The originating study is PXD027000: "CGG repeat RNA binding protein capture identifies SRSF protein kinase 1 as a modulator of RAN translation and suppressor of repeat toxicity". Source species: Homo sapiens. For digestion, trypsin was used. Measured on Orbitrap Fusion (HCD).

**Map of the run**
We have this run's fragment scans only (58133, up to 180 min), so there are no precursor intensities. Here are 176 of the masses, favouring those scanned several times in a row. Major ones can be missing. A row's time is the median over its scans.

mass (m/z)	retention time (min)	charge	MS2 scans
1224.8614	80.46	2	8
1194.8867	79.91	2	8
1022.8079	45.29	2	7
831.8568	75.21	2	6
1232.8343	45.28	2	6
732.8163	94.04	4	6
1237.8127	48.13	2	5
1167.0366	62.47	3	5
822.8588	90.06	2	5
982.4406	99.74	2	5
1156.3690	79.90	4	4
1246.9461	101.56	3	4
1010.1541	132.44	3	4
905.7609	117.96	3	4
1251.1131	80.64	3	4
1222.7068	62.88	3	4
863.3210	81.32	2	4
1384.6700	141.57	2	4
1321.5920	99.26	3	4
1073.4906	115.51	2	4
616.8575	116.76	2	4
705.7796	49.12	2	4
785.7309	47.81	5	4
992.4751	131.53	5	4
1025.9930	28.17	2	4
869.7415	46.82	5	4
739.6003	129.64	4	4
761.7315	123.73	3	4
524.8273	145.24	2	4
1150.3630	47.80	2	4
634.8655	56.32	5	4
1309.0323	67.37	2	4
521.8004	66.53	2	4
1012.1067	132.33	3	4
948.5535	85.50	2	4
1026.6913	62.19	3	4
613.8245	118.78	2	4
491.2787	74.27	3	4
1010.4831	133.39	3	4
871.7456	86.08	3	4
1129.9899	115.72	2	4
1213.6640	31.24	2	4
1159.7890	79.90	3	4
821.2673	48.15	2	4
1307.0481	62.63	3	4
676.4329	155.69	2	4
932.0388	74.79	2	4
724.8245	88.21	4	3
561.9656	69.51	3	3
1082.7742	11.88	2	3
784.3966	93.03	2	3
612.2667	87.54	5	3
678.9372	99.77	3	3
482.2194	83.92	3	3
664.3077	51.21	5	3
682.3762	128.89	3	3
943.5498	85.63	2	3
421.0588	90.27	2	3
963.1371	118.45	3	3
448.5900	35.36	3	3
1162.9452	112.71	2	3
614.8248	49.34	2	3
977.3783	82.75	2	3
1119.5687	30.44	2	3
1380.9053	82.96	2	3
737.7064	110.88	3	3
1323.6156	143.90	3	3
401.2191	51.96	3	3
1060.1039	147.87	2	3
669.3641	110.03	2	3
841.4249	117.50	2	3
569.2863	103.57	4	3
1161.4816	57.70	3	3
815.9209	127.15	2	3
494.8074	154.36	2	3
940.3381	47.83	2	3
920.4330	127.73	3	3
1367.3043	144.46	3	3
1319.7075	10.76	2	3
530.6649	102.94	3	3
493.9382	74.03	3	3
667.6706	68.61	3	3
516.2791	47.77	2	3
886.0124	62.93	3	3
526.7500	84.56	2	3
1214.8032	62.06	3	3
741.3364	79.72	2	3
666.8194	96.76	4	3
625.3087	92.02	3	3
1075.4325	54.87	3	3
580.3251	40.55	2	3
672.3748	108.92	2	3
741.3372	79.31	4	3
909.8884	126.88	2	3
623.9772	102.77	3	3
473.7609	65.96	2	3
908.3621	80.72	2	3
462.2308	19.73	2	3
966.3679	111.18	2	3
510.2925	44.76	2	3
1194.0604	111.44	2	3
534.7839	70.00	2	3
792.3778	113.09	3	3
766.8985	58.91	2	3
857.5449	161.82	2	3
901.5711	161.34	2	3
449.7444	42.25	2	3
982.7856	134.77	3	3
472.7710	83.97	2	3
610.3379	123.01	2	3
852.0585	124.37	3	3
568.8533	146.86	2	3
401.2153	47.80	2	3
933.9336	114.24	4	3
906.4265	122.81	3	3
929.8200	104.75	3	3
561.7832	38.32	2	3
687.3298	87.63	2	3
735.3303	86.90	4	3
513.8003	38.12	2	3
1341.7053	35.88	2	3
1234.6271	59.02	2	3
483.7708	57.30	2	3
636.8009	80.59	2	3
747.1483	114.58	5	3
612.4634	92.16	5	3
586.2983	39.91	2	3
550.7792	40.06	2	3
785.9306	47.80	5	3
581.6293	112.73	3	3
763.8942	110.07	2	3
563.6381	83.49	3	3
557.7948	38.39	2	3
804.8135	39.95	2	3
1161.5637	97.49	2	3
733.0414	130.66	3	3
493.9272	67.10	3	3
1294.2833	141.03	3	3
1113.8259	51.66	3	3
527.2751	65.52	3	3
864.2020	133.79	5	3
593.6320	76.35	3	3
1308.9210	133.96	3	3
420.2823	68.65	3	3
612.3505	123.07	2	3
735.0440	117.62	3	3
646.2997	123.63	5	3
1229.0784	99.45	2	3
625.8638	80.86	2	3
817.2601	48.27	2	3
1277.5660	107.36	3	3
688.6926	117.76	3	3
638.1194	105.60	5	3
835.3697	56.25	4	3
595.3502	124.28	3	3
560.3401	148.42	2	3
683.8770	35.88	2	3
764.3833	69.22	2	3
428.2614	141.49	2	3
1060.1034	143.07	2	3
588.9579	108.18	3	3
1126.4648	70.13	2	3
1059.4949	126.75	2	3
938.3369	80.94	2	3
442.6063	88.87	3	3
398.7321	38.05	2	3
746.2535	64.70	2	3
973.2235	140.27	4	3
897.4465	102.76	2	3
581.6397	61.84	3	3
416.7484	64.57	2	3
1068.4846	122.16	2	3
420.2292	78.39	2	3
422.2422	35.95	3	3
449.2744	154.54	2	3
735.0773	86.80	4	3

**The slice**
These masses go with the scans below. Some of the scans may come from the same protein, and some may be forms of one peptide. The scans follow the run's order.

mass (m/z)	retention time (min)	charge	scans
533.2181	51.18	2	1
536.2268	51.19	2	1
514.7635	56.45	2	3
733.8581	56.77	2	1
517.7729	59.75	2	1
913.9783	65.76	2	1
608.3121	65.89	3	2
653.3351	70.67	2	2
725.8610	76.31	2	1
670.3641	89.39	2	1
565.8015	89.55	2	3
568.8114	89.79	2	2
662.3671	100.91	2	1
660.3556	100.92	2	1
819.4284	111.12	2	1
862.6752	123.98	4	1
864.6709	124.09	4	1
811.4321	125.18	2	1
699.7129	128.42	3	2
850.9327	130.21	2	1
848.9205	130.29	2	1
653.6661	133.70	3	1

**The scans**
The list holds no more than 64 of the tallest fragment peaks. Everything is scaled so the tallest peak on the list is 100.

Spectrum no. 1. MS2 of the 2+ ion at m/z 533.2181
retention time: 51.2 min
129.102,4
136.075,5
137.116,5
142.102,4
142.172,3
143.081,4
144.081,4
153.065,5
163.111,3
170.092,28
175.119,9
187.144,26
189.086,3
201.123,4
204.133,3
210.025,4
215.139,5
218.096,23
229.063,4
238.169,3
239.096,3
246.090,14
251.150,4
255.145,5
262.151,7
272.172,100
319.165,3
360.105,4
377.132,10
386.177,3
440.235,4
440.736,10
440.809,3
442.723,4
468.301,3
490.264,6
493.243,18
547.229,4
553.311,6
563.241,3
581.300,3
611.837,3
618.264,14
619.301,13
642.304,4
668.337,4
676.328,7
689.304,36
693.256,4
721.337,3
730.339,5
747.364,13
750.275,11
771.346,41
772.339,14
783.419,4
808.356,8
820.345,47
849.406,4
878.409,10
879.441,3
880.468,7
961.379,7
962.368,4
Identified fragments: 175.119 [y1], 272.172 [y2], 547.229 [y4], 618.264 [y5], 689.304 [y6], 820.345 [y7], 246.090 [b2], 377.132 [b3], 255.145 [y2-NH3], 229.063 [b2-NH3], 360.105 [b3-NH3], 218.096 [a2], 143.081 [internal AA]
Best candidate: NMMAAC(cam)DPR
Match probability: 0.99
Could also be: n/a
From: Tubulin beta chain (TUBB, P07437) (or a close relative)

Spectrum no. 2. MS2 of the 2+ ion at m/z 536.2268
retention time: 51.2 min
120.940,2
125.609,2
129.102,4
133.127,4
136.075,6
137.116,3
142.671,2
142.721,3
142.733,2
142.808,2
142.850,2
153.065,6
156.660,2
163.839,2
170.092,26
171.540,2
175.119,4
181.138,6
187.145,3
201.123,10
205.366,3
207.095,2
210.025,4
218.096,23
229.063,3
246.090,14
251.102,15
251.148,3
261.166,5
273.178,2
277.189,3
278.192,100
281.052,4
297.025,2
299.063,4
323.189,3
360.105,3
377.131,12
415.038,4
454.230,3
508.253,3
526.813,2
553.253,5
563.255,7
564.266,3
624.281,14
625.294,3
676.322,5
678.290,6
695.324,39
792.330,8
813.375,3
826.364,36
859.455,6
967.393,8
Against scan 1, this peptide measures about 6.02 Da heavier. Recurring here: scan 1's b2 and b3. Shifted by that mass: that scan's y1 to 181.138, y2 to 278.192, y4 to 553.253, y5 to 624.281, y6 to 695.324.
Identified fragments: 181.138 [y1], 278.192 [y2], 553.253 [y4], 624.281 [y5], 695.324 [y6], 826.364 [y7], 246.090 [b2], 377.131 [b3], 261.166 [y2-NH3], 678.290 [y6-NH3], 229.063 [b2-NH3], 360.105 [b3-NH3], 218.096 [a2]
Best candidate: NMMAAC(cam)DPR(+6)
Match probability: 0.99
Could also be: n/a
From: Tubulin beta chain (TUBB, P07437) (or a close relative)

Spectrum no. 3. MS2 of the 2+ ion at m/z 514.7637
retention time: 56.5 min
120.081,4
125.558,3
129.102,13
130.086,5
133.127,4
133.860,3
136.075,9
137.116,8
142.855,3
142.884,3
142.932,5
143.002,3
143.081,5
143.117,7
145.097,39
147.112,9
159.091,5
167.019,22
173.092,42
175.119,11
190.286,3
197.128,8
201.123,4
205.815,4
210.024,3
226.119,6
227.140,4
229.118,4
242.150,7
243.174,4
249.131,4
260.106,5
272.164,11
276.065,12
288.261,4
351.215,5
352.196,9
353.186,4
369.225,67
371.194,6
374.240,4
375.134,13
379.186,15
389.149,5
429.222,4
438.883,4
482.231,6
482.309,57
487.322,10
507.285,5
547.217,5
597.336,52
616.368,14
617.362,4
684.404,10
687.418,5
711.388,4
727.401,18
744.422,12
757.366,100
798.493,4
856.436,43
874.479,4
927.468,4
Identified fragments: 175.119 [y1], 369.225 [y3], 482.309 [y4], 597.336 [y5], 379.186 [y6 2+], 856.436 [y7], 927.468 [y8], 173.092 [b2], 272.164 [b3], 547.217 [b5], 351.215 [y3-H2O], 352.196 [y3-NH3], 145.097 [a2], 201.123 [internal DI-CO], 229.118 [internal DI], 260.106 [internal VC(cam)], 276.065 [internal C(cam)D], 375.134 [internal VC(cam)D], 389.149 [internal C(cam)DI]
Best candidate: TAVC(cam)DIPPR
Match probability: 0.99
Could also be: n/a
From: Tubulin beta chain (TUBB, P07437) (or a close relative)

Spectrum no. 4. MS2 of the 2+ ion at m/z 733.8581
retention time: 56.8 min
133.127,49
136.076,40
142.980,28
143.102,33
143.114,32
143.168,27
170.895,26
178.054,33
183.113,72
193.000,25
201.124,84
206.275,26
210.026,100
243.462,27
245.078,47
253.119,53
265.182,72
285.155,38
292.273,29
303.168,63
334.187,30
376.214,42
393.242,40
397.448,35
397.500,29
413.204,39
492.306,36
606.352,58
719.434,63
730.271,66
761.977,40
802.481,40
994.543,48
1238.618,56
Identified fragments: 265.182 [y2], 393.242 [y3], 492.306 [y4], 606.352 [y5], 719.434 [y6], 994.543 [y8], 1238.618 [y10], 133.127 [y1-H2O], 376.214 [y3-NH3], 802.481 [y7-CH4SO], 730.271 [b6-H2O], 201.124 [a2]
Best candidate: EVDEQM(ox)LNVQNK(+4)
Match probability: 0.99
Could also be: n/a
From: Tubulin beta chain (TUBB, P07437) (or a close relative)

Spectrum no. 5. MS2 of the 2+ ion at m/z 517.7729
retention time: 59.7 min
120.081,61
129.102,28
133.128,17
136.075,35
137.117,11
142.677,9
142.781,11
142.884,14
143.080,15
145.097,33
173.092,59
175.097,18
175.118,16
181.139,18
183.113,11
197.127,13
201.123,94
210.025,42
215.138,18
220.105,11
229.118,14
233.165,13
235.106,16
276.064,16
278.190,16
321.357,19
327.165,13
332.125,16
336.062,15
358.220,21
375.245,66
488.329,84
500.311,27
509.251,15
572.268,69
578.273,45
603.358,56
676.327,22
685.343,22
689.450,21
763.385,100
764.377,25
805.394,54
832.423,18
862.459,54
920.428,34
Compared with scan 3, the neutral mass is about 6.02 Da heavier. Recurring here: scan 3's b2. Moved by the same mass: scan 3's y1 to 181.139, y3 to 375.245, y4 to 488.329, y5 to 603.358, y7 to 862.459.
Identified fragments: 181.139 [y1], 278.190 [y2], 375.245 [y3], 488.329 [y4], 603.358 [y5], 763.385 [y6], 862.459 [y7], 173.092 [b2], 358.220 [y3-NH3], 145.097 [a2]
Best candidate: TAVC(cam)DIPPR(+6)
Match probability: 0.99
Could also be: n/a
From: Tubulin beta chain (TUBB, P07437) (or a close relative)

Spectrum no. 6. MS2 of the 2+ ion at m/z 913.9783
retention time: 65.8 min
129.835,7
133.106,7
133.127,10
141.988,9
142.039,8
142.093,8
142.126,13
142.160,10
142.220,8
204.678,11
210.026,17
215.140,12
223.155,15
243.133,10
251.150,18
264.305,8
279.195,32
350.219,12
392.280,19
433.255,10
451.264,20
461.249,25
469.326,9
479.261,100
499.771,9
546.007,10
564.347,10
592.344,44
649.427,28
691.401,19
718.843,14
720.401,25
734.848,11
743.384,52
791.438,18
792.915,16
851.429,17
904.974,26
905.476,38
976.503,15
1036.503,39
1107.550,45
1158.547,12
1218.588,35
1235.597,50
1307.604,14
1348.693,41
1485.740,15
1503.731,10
Identified fragments: 279.195 [y3], 392.280 [y4], 691.401 [y7], 851.429 [y8], 1036.503 [y10], 1107.550 [y11], 1235.597 [y12], 1348.693 [y13], 1485.740 [y14], 743.384 [y14 2+], 792.915 [y15 2+], 243.133 [b2], 479.261 [b4], 592.344 [b5], 720.401 [b6], 791.438 [b7], 976.503 [b9], 1307.604 [b12], 133.127 [y1-H2O], 1218.588 [y12-NH3], 461.249 [b4-H2O], 215.140 [a2], 451.264 [a4], 564.347 [a5], 904.974 [precursor-H2O 2+], 905.476 [precursor-NH3 2+], 223.155 [internal HI-CO], 251.150 [internal HI], 350.219 [internal IVH]
Best candidate: EIVHIQAGQC(cam)GNQIGAK(+4)
Match probability: 0.50
Could also be: EIVHLQAGQC(cam)GNQIGAK(+4), probability 0.50
I/L variants: identical fragment masses.
From: Tubulin beta chain (TUBB, P07437) (or a close relative)

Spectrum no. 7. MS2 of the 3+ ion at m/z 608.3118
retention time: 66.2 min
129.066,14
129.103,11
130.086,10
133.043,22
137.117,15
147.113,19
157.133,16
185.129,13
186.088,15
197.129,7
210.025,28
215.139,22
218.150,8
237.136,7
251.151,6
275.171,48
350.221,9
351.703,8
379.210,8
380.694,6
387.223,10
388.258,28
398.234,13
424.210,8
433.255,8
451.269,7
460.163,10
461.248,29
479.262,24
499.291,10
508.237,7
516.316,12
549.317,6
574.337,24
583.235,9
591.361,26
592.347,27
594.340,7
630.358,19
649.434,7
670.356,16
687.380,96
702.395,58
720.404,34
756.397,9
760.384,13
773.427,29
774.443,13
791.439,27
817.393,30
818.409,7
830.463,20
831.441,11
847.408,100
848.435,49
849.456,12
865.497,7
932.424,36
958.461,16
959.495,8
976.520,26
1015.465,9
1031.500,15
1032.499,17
Identified fragments: 147.113 [y1], 218.150 [y2], 275.171 [y3], 388.258 [y4], 516.316 [y5], 630.358 [y6], 687.380 [y7], 847.408 [y8], 424.210 [y8 2+], 1032.499 [y10], 479.262 [b4], 592.347 [b5], 720.404 [b6], 791.439 [b7], 976.520 [b9], 129.103 [y1-H2O], 130.086 [y1-NH3], 499.291 [y5-NH3], 670.356 [y7-NH3], 1015.465 [y10-NH3], 508.237 [y10-NH3 2+], 461.248 [b4-H2O], 574.337 [b5-H2O], 702.395 [b6-H2O], 351.703 [b6-H2O 2+], 773.427 [b7-H2O], 387.223 [b7-H2O 2+], 830.463 [b8-H2O], 831.441 [b8-NH3], 959.495 [b9-NH3], 215.139 [a2], 451.269 [a4], 129.066 [internal AG], 186.088 [internal GQ], 237.136 [internal VH], 251.151 [internal HI], 350.221 [internal IVH], 379.210 [internal HIQ], 460.163 [internal QC(cam)GN], 133.043 [imm C(cam)]
Best candidate: EIVHIQAGQC(cam)GNQIGAK
Match probability: 0.50
Could also be: EIVHLQAGQC(cam)GNQIGAK, probability 0.50
I/L variants: identical fragment masses.
From: Tubulin beta chain (TUBB, P07437) (or a close relative)

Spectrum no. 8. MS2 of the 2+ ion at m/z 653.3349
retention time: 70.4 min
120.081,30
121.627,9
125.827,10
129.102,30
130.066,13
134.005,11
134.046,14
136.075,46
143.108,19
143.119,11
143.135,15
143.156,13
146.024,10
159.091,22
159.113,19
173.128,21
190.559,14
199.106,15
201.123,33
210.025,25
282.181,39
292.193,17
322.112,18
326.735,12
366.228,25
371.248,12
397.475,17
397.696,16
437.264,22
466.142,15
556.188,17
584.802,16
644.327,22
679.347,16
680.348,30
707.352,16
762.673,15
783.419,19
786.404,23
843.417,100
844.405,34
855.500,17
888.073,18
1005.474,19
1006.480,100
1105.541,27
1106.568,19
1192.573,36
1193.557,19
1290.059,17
Identified fragments: 366.228 [y4], 437.264 [y5], 680.348 [y7], 843.417 [y8], 1006.480 [y9], 1105.541 [y10], 1192.573 [y11], 201.123 [b2], 282.181 [b3-H2O], 173.128 [a2], 644.327 [precursor-H2O 2+], 136.075 [imm Y]
Best candidate: ISVYYNEATGGK(+4)
Match probability: 0.99
Could also be: n/a
From: Tubulin beta chain (TUBB, P07437)

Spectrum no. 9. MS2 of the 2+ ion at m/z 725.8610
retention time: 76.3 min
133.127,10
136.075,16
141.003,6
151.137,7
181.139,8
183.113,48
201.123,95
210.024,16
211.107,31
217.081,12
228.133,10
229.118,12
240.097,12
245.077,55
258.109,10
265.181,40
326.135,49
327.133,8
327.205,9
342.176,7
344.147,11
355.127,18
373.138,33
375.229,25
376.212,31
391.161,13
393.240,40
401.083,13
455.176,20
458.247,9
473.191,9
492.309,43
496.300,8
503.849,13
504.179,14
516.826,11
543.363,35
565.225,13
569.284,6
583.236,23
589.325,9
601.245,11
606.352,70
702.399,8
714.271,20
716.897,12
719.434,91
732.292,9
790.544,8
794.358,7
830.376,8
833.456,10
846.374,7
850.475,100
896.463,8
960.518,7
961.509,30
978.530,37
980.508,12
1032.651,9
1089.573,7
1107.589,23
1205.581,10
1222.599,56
Against scan 4, the neutral mass is about 15.99 Da lighter. Shared peaks include that scan's y2, y3, y4, y5 and y6. Moved by the same mass: that scan's y8 to 978.530, y10 to 1222.599.
Identified fragments: 151.137 [y1], 265.181 [y2], 393.240 [y3], 492.309 [y4], 606.352 [y5], 719.434 [y6], 850.475 [y7], 978.530 [y8], 1107.589 [y9], 1222.599 [y10], 229.118 [b2], 344.147 [b3], 473.191 [b4], 601.245 [b5], 732.292 [b6], 133.127 [y1-H2O], 375.229 [y3-H2O], 376.212 [y3-NH3], 589.325 [y5-NH3], 702.399 [y6-NH3], 833.456 [y7-NH3], 961.509 [y8-NH3], 1089.573 [y9-H2O], 1205.581 [y10-NH3], 211.107 [b2-H2O], 326.135 [b3-H2O], 455.176 [b4-H2O], 583.236 [b5-H2O], 714.271 [b6-H2O], 201.123 [a2], 217.081 [internal DE-CO], 228.133 [internal LN], 240.097 [internal EQ-H2O], 245.077 [internal DE], 258.109 [internal EQ], 327.205 [internal LNV], 342.176 [internal NVQ], 355.127 [internal DEQ-H2O], 373.138 [internal DEQ], 458.247 [internal MLNV], 504.179 [internal DEQM]
Best candidate: EVDEQMLNVQNK(+4)
Match probability: 0.99
Could also be: n/a
From: Tubulin beta chain (TUBB, P07437) (or a close relative)

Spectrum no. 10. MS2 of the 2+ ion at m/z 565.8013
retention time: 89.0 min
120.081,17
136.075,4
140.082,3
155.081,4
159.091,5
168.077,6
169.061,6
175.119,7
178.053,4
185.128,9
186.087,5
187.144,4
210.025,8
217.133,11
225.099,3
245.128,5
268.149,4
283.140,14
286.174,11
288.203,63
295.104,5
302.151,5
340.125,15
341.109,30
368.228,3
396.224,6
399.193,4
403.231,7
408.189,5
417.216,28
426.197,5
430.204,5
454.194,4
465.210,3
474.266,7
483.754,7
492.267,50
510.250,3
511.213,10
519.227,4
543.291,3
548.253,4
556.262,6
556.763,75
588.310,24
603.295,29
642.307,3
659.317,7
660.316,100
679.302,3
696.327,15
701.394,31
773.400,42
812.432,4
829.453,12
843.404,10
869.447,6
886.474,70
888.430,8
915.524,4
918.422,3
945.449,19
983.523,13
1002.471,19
Identified fragments: 175.119 [y1], 288.203 [y2], 403.231 [y3], 474.266 [y4], 588.310 [y5], 701.394 [y6], 829.453 [y7], 886.474 [y8], 983.523 [y9], 492.267 [y9 2+], 245.128 [b2], 302.151 [b3], 430.204 [b4], 543.291 [b5], 843.404 [b8], 812.432 [y7-NH3], 869.447 [y8-NH3], 483.754 [y9-NH3 2+], 217.133 [a2], 283.140 [internal PGQ], 396.224 [internal PGQL], 120.081 [imm F]
Best candidate: FPGQLNADLR
Match probability: 0.99
Could also be: n/a
From: Tubulin beta chain (TUBB, P07437) (or a close relative)

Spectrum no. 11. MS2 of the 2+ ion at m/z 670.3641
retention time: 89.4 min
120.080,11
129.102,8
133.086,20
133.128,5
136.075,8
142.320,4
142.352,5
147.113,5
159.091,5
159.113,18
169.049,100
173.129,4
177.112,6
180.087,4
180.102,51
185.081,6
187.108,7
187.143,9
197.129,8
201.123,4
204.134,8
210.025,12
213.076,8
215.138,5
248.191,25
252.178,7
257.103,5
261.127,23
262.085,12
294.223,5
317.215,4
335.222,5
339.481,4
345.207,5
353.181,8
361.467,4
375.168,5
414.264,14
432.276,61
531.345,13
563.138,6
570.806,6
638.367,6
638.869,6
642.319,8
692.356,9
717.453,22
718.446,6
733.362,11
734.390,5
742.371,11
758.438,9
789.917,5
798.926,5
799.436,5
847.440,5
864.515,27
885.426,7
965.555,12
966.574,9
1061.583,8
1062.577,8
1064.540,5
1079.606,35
Identified fragments: 248.191 [y2], 335.222 [y3], 432.276 [y4], 531.345 [y5], 717.453 [y7], 864.515 [y8], 965.555 [y9], 1079.606 [y10], 261.127 [b2], 375.168 [b3], 133.128 [y1-H2O], 317.215 [y3-H2O], 414.264 [y4-H2O], 1061.583 [y10-H2O], 1062.577 [y10-NH3], 197.129 [b2-CH4SO], 638.367 [precursor-CH4SO 2+], 120.080 [imm F], 638.869 [precursor-CH4SO 2+ isotope]
Best candidate: IM(ox)NTFSVVPSPK(+4)
Match probability: 0.99
Could also be: n/a
From: Tubulin beta chain (TUBB, P07437) (or a close relative)

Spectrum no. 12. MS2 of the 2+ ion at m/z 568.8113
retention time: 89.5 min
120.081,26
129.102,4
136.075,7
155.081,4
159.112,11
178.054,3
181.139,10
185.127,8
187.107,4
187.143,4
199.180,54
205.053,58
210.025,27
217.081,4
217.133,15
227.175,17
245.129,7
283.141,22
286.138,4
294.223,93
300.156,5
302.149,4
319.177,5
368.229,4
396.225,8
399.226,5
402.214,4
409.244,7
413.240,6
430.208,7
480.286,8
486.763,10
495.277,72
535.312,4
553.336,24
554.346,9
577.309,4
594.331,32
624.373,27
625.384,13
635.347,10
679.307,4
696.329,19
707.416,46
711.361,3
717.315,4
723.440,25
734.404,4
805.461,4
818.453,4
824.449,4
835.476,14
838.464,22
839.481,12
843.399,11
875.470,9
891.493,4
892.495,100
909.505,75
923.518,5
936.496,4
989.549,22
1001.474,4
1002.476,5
Relative to scan 10, the neutral mass is about 6.02 Da heavier. Shared peaks include scan 10's b2, b3, b4 and b8. Moved by the same mass: that scan's y1 to 181.139, y2 to 294.223, y4 to 480.286, y5 to 594.331, y6 to 707.416.
Identified fragments: 181.139 [y1], 294.223 [y2], 480.286 [y4], 594.331 [y5], 707.416 [y6], 835.476 [y7], 892.495 [y8], 989.549 [y9], 495.277 [y9 2+], 245.129 [b2], 302.149 [b3], 430.208 [b4], 843.399 [b8], 577.309 [y5-NH3], 818.453 [y7-NH3], 875.470 [y8-NH3], 486.763 [y9-NH3 2+], 217.133 [a2], 402.214 [a4], 155.081 [internal PG], 283.141 [internal PGQ], 300.156 [internal ADL], 396.225 [internal PGQL], 120.081 [imm F]
Best candidate: FPGQLNADLR(+6)
Match probability: 0.99
Could also be: n/a
From: Tubulin beta chain (TUBB, P07437) (or a close relative)

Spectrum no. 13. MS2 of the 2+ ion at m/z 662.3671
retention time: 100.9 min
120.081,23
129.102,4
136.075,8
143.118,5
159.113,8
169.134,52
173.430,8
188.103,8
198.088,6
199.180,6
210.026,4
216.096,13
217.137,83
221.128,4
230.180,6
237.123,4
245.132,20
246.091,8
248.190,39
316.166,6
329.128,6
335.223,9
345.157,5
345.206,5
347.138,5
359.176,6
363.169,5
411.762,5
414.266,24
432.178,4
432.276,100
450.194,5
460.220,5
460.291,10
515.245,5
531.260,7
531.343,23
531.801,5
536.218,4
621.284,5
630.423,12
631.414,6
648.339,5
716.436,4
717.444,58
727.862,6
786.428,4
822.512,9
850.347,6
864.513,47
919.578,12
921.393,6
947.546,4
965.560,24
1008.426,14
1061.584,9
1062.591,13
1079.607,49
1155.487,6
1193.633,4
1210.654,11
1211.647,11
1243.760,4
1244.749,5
Against scan 11, the neutral mass is about 15.99 Da lighter. The peaks in common include that scan's y2, y3, y4, y5, y7, y8, y9 and y10. Moved by the same mass: scan 11's b2 to 245.132, b3 to 359.176.
Identified fragments: 248.190 [y2], 335.223 [y3], 432.276 [y4], 531.343 [y5], 717.444 [y7], 864.513 [y8], 965.560 [y9], 1079.607 [y10], 1210.654 [y11], 245.132 [b2], 359.176 [b3], 460.220 [b4], 230.180 [y2-H2O], 414.266 [y4-H2O], 947.546 [y9-H2O], 1061.584 [y10-H2O], 217.137 [a2], 188.103 [internal NT-CO], 198.088 [internal NT-H2O], 216.096 [internal NT], 246.091 [internal MN], 329.128 [internal MNT-H2O], 345.157 [internal NTF-H2O], 347.138 [internal MNT], 363.169 [internal NTF], 120.081 [imm F], 1211.647 [y11 isotope]
Best candidate: IMNTFSVVPSPK(+4)
Match probability: 0.99
Could also be: n/a
From: Tubulin beta chain (TUBB, P07437) (or a close relative)

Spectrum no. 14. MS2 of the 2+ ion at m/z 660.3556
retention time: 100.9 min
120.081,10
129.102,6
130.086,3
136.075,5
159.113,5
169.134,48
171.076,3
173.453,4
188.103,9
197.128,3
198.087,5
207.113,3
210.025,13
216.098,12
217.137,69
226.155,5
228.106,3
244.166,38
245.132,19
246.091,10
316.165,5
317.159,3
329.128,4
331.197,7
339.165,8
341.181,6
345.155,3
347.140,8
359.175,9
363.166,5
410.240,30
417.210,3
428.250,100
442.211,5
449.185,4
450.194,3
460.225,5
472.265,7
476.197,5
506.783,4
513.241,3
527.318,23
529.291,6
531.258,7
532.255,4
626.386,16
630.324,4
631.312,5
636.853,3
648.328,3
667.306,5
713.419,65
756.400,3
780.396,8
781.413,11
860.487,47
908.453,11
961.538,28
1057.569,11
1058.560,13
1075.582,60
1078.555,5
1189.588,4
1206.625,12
Relative to scan 13, the neutral mass is about 4.02 Da lighter. The peaks in common include scan 13's b2, b3 and b4. Moved by the same mass: scan 13's y2 to 244.166, y3 to 331.197, y4 to 428.250, y5 to 527.318, y7 to 713.419.
Identified fragments: 244.166 [y2], 331.197 [y3], 428.250 [y4], 527.318 [y5], 626.386 [y6], 713.419 [y7], 860.487 [y8], 961.538 [y9], 1075.582 [y10], 1206.625 [y11], 245.132 [b2], 359.175 [b3], 460.225 [b4], 129.102 [y1-H2O], 130.086 [y1-NH3], 226.155 [y2-H2O], 410.240 [y4-H2O], 472.265 [y9-H2O 2+], 1057.569 [y10-H2O], 1058.560 [y10-NH3], 529.291 [y10-H2O 2+], 1189.588 [y11-NH3], 442.211 [b4-H2O], 217.137 [a2], 169.134 [internal VP-CO], 188.103 [internal NT-CO], 197.128 [internal VP], 198.087 [internal NT-H2O], 216.098 [internal NT], 246.091 [internal MN], 329.128 [internal MNT-H2O], 345.155 [internal NTF-H2O], 347.140 [internal MNT], 363.166 [internal NTF], 120.081 [imm F]
Best candidate: IMNTFSVVPSPK
Match probability: 0.99
Could also be: n/a
From: Tubulin beta chain (TUBB, P07437) (or a close relative)

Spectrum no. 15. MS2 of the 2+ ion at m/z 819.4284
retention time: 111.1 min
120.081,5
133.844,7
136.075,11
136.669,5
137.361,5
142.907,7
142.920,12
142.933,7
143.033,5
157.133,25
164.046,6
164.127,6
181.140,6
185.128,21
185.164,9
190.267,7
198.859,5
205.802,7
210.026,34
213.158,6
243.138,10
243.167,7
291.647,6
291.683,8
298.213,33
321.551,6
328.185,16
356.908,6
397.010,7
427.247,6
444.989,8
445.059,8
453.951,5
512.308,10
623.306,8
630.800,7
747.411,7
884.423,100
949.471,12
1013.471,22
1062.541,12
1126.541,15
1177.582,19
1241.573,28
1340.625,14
Identified fragments: 181.140 [y1], 884.423 [y8], 1013.471 [y9], 1126.541 [y10], 1241.573 [y11], 1340.625 [y12], 185.128 [b2], 298.213 [b3], 512.308 [b5], 949.471 [y9-CH4SO], 1177.582 [y11-CH4SO], 157.133 [a2], 185.164 [internal LV-CO], 213.158 [internal LV], 328.185 [internal LVD]
Best candidate: AILVDLEPGTM(ox)DSVR(+6)
Match probability: 0.70
Could also be: AILVDLEP(ox)GTMDSVR(+6), probability 0.30
Same sequence; the site is what is uncertain.
From: Tubulin beta chain (TUBB, P07437) (or a close relative)

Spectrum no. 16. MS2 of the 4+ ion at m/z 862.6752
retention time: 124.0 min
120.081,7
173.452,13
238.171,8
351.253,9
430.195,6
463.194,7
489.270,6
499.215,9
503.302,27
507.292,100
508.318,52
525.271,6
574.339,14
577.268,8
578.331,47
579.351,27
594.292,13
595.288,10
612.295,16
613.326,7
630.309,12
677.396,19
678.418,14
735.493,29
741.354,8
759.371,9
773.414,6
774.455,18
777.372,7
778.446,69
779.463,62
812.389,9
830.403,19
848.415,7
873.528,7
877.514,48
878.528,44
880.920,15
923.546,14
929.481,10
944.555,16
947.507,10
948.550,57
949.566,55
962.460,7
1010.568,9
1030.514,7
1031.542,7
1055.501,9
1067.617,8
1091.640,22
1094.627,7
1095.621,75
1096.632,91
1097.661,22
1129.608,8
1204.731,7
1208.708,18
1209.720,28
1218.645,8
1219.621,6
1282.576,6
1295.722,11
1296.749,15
Identified fragments: 238.171 [y2], 351.253 [y3], 735.493 [y7], 923.546 [y9], 1010.568 [y10], 1067.617 [y11], 1282.576 [b25-H2O 2+], 120.081 [imm F]
Best candidate: K(+4)EAESC(cam)DC(cam)LQGFQLTHSLGGGTGSGMGTLLISK(+4)
Match probability: 0.40
Could also be: K(+4)EAESC(cam)DC(cam)LQGFQLTHSLGGGTGSGMGTLLLSK(+4), probability 0.10
I/L variants: identical fragment masses.
From: Tubulin beta chain (TUBB, P07437) (or a close relative), if the peptide is right

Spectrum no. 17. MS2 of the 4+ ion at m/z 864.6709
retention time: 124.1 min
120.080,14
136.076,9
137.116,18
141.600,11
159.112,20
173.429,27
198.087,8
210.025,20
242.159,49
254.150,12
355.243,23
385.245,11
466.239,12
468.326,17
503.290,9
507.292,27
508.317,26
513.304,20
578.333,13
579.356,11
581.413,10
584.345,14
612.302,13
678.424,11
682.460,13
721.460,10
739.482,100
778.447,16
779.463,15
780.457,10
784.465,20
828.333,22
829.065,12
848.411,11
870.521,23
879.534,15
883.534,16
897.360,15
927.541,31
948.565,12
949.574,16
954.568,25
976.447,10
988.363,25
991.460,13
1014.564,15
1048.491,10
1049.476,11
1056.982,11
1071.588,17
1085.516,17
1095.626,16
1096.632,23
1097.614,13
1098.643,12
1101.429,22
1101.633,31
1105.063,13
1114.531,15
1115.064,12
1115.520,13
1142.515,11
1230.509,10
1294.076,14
Identified fragments: 242.159 [y2], 355.243 [y3], 468.326 [y4], 581.413 [y5], 682.460 [y6], 739.482 [y7], 870.521 [y8], 927.541 [y9], 1071.588 [y11], 466.239 [b4], 828.333 [b7], 988.363 [b8], 1056.982 [b18 2+], 1142.515 [b21 2+], 137.116 [y1-H2O], 385.245 [internal GTLL], 120.080 [imm F]
Best candidate: K(+8)EAESC(cam)DC(cam)LQGFQLTHSLGGGTGSGMGTLLISK(+8)
Match probability: 0.75
Could also be: K(+8)EAESC(cam)DC(cam)LQGFQLTHSLGGGTGSGMGTLLLSK(+8), probability 0.25
I/L variants: identical fragment masses.
From: Tubulin beta chain (TUBB, P07437) (or a close relative)

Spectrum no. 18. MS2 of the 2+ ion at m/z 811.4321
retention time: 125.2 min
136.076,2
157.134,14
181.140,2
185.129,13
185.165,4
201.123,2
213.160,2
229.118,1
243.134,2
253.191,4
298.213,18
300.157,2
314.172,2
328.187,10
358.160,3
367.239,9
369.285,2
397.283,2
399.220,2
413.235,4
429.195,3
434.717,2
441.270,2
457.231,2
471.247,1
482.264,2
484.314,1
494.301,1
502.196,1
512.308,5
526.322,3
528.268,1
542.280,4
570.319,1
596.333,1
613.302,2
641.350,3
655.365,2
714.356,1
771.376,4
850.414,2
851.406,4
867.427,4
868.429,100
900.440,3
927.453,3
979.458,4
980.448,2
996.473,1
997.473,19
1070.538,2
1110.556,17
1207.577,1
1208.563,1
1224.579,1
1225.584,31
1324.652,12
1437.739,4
Identified fragments: 181.140 [y1], 367.239 [y3], 482.264 [y4], 613.302 [y5], 714.356 [y6], 771.376 [y7], 868.429 [y8], 434.717 [y8 2+], 997.473 [y9], 1110.556 [y10], 1225.584 [y11], 1324.652 [y12], 1437.739 [y13], 185.129 [b2], 298.213 [b3], 397.283 [b4], 512.308 [b5], 850.414 [y8-H2O], 851.406 [y8-NH3], 979.458 [y9-H2O], 980.448 [y9-NH3], 1207.577 [y11-H2O], 1208.563 [y11-NH3], 494.301 [b5-H2O], 157.134 [a2], 369.285 [a4], 484.314 [a5], 185.165 [internal LV-CO], 201.123 [internal DL-CO], 213.160 [internal LV], 229.118 [internal DL], 243.134 [internal LE], 328.187 [internal LVD], 358.160 [internal DLE], 441.270 [internal ILVD], 457.231 [internal VDLE], 502.196 [internal PGTMD]
Best candidate: AILVDLEPGTMDSVR(+6)
Match probability: 0.99
Could also be: n/a
From: Tubulin beta chain (TUBB, P07437) (or a close relative)

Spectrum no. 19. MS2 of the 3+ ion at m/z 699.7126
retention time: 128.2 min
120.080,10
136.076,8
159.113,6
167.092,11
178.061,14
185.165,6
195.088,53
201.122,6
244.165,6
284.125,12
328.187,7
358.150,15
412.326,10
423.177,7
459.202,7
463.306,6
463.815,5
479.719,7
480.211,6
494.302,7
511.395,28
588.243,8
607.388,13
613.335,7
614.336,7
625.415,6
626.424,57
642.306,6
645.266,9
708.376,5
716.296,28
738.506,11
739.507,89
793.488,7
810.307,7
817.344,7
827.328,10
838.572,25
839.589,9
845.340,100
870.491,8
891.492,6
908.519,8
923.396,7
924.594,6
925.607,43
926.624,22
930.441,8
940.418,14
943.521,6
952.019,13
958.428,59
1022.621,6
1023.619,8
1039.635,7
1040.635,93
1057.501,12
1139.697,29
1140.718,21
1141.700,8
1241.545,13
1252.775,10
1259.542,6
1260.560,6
Identified fragments: 412.326 [y3], 511.395 [y4], 626.424 [y5], 739.507 [y6], 838.572 [y7], 925.607 [y8], 463.306 [y8 2+], 1040.635 [y9], 1139.697 [y10], 1252.775 [y11], 870.491 [y16 2+], 952.019 [y17 2+], 195.088 [b2], 358.150 [b3], 459.202 [b4], 588.243 [b5], 645.266 [b6], 716.296 [b7], 845.340 [b8], 423.177 [b8 2+], 958.428 [b9], 479.719 [b9 2+], 1057.501 [b10], 1259.542 [b12], 1022.621 [y9-H2O], 1023.619 [y9-NH3], 943.521 [y17-NH3 2+], 827.328 [b8-H2O], 940.418 [b9-H2O], 1241.545 [b12-H2O], 167.092 [a2], 817.344 [a8], 328.187 [internal LVD], 136.076 [imm Y]
Best candidate: GHYTEGAELVDSVLDVVR(+6)K(+4)
Match probability: 0.99
Could also be: n/a
From: Tubulin beta chain (TUBB, P07437) (or a close relative)

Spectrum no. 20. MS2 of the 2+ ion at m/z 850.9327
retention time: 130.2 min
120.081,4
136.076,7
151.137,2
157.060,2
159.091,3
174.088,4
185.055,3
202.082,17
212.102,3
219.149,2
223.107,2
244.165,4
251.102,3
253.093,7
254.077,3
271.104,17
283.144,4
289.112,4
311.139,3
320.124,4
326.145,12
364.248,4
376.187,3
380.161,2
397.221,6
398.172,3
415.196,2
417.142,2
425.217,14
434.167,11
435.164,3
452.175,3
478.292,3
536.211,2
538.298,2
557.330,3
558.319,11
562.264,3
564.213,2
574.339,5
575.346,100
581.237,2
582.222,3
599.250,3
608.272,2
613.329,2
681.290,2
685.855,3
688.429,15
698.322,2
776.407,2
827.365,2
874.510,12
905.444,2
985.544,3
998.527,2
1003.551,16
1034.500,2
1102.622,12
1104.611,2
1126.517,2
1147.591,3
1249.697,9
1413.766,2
Identified fragments: 151.137 [y1], 364.248 [y3], 478.292 [y4], 575.346 [y5], 688.429 [y6], 874.510 [y7], 1003.551 [y8], 1102.622 [y9], 1249.697 [y10], 202.082 [b2], 289.112 [b3], 452.175 [b4], 599.250 [b5], 698.322 [b6], 827.365 [b7], 1126.517 [b9], 558.319 [y5-NH3], 985.544 [y8-H2O], 185.055 [b2-NH3], 271.104 [b3-H2O], 434.167 [b4-H2O], 581.237 [b5-H2O], 582.222 [b5-NH3], 681.290 [b6-NH3], 174.088 [a2], 212.102 [internal PN], 223.107 [internal SY-CO], 251.102 [internal SY], 283.144 [internal YF-CO], 311.139 [internal YF], 326.145 [internal PNN], 376.187 [internal FVE], 380.161 [internal SYF-H2O], 397.221 [internal WIP], 398.172 [internal SYF], 415.196 [internal VEW], 425.217 [internal PNNV], 562.264 [internal FVEW], 120.081 [imm F], 136.076 [imm Y], 159.091 [imm W]
Best candidate: NSSYFVEWIPNNVK(+4)
Match probability: 0.99
Could also be: n/a
From: Tubulin beta chain (TUBB, P07437) (or a close relative)

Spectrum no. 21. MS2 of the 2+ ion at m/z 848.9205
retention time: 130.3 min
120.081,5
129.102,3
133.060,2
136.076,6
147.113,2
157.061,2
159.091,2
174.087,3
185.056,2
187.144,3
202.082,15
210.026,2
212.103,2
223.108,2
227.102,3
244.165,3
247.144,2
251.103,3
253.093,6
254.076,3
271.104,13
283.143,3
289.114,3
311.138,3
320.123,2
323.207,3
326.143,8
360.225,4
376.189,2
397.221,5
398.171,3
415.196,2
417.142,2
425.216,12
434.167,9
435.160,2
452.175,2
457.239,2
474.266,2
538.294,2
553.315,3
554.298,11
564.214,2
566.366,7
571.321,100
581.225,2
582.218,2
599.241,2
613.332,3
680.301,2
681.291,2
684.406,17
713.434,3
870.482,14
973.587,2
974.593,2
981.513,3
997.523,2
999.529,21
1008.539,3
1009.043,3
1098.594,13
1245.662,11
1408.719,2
Against scan 20, the neutral mass is about 4.02 Da lighter. The peaks in common include scan 20's b2, b3, b4 and b5. Moved by the same mass: scan 20's y1 to 147.113, y3 to 360.225, y4 to 474.266, y5 to 571.321, y6 to 684.406.
Identified fragments: 147.113 [y1], 360.225 [y3], 474.266 [y4], 571.321 [y5], 684.406 [y6], 870.482 [y7], 999.529 [y8], 1098.594 [y9], 1245.662 [y10], 1408.719 [y11], 202.082 [b2], 289.114 [b3], 452.175 [b4], 599.241 [b5], 129.102 [y1-H2O], 457.239 [y4-NH3], 554.298 [y5-NH3], 981.513 [y8-H2O], 185.056 [b2-NH3], 271.104 [b3-H2O], 434.167 [b4-H2O], 581.225 [b5-H2O], 582.218 [b5-NH3], 680.301 [b6-H2O], 681.291 [b6-NH3], 174.087 [a2], 212.103 [internal PN], 223.108 [internal SY-CO], 247.144 [internal FV], 251.103 [internal SY], 283.143 [internal YF-CO], 311.138 [internal YF], 326.143 [internal PNN], 376.189 [internal FVE], 397.221 [internal WIP], 398.171 [internal SYF], 415.196 [internal VEW], 425.216 [internal PNNV], 120.081 [imm F], 136.076 [imm Y], 159.091 [imm W]
Best candidate: NSSYFVEWIPNNVK
Match probability: 0.99
Could also be: n/a
From: Tubulin beta chain (TUBB, P07437) (or a close relative)

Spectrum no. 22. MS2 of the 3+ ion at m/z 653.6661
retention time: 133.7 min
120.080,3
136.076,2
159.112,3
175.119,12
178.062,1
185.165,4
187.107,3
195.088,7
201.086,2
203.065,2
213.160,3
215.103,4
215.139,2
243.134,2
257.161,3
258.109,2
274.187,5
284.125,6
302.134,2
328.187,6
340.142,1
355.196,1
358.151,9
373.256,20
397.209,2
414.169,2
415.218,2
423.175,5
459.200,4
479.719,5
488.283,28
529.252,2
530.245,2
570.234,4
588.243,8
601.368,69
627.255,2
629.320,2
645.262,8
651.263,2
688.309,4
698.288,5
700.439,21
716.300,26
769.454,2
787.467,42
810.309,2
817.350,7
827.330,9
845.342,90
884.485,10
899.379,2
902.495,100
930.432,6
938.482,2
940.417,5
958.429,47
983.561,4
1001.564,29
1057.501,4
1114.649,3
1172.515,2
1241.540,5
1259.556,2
Relative to scan 19, this peptide measures about 138.14 Da lighter. Recurring here: that scan's b6, b7, b8, b8 2+, b9, b9 2+, b10 and b12. Shifted by that mass: that scan's y3 to 274.187 (y2 here), y4 to 373.256 (y3 here), y5 to 488.283 (y4 here), y6 to 601.368 (y5 here), y7 to 700.439 (y6 here).
Identified fragments: 175.119 [y1], 274.187 [y2], 373.256 [y3], 488.283 [y4], 601.368 [y5], 700.439 [y6], 787.467 [y7], 902.495 [y8], 1001.564 [y9], 1114.649 [y10], 195.088 [b2], 358.151 [b3], 459.200 [b4], 588.243 [b5], 645.262 [b6], 716.300 [b7], 845.342 [b8], 423.175 [b8 2+], 958.429 [b9], 479.719 [b9 2+], 1057.501 [b10], 529.252 [b10 2+], 1172.515 [b11], 1259.556 [b12], 257.161 [y2-NH3], 769.454 [y7-H2O], 884.485 [y8-H2O], 983.561 [y9-H2O], 340.142 [b3-H2O], 570.234 [b5-H2O], 627.255 [b6-H2O], 698.288 [b7-H2O], 827.330 [b8-H2O], 414.169 [b8-H2O 2+], 940.417 [b9-H2O], 1241.540 [b12-H2O], 688.309 [a7], 817.350 [a8], 930.432 [a9], 159.112 [internal SV-CO], 185.165 [internal LV-CO], 187.107 [internal SV], 201.086 [internal AE], 203.065 [internal DS], 213.160 [internal LV], 215.103 [internal VD], 215.139 [internal EL-CO], 243.134 [internal EL], 258.109 [internal EGA], 284.125 [internal VDS-H2O], 302.134 [internal VDS], 328.187 [internal LVD], 415.218 [internal LVDS], 136.076 [imm Y]
Best candidate: GHYTEGAELVDSVLDVVR
Match probability: 0.99
Could also be: n/a
From: Tubulin beta chain (TUBB, P07437) (or a close relative)

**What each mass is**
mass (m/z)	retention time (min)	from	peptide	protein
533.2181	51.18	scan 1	NMMAAC(cam)DPR	TUBB (or a close relative)
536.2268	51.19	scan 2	NMMAAC(cam)DPR(+6)	TUBB (or a close relative)
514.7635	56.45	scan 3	TAVC(cam)DIPPR	TUBB (or a close relative)
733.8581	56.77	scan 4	EVDEQM(ox)LNVQNK(+4)	TUBB (or a close relative)
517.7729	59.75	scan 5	TAVC(cam)DIPPR(+6)	TUBB (or a close relative)
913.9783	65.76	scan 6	EIVHIQAGQC(cam)GNQIGAK(+4) (I or L uncertain)	TUBB (or a close relative)
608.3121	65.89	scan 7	EIVHIQAGQC(cam)GNQIGAK (I or L uncertain)	TUBB (or a close relative)
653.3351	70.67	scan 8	ISVYYNEATGGK(+4)	TUBB
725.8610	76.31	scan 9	EVDEQMLNVQNK(+4)	TUBB (or a close relative)
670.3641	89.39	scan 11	IM(ox)NTFSVVPSPK(+4)	TUBB (or a close relative)
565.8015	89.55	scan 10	FPGQLNADLR	TUBB (or a close relative)
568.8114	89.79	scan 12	FPGQLNADLR(+6)	TUBB (or a close relative)
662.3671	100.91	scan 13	IMNTFSVVPSPK(+4)	TUBB (or a close relative)
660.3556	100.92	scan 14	IMNTFSVVPSPK	TUBB (or a close relative)
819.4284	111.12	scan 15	AILVDLEPGTM(ox)DSVR(+6) (site uncertain)	TUBB (or a close relative)
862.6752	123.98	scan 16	K(+4)EAESC(cam)DC(cam)LQGFQLTHSLGGGTGSGMGTLLISK(+4) (only a guess)	TUBB (or a close relative), if the peptide is right
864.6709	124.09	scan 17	K(+8)EAESC(cam)DC(cam)LQGFQLTHSLGGGTGSGMGTLLISK(+8) (I or L uncertain)	TUBB (or a close relative)
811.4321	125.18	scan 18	AILVDLEPGTMDSVR(+6)	TUBB (or a close relative)
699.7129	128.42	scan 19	GHYTEGAELVDSVLDVVR(+6)K(+4)	TUBB (or a close relative)
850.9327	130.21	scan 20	NSSYFVEWIPNNVK(+4)	TUBB (or a close relative)
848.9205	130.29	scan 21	NSSYFVEWIPNNVK	TUBB (or a close relative)
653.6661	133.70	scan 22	GHYTEGAELVDSVLDVVR	TUBB (or a close relative)

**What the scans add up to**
- Scans 1, 2, 3, 4, 5, 6, 7, 8, 9, 10, 11, 12, 13, 14, 15, 17, 18, 19, 20, 21 and 22: 12 peptides of Tubulin beta chain (TUBB, P07437). These scans cover residues 3-19, 47-58, 63-77, 104-154, 163-174, 242-251, 298-306 and 325-359 of its 444 residues. 11 of the peptides could also come from a close relative. Scan 16 may belong here too.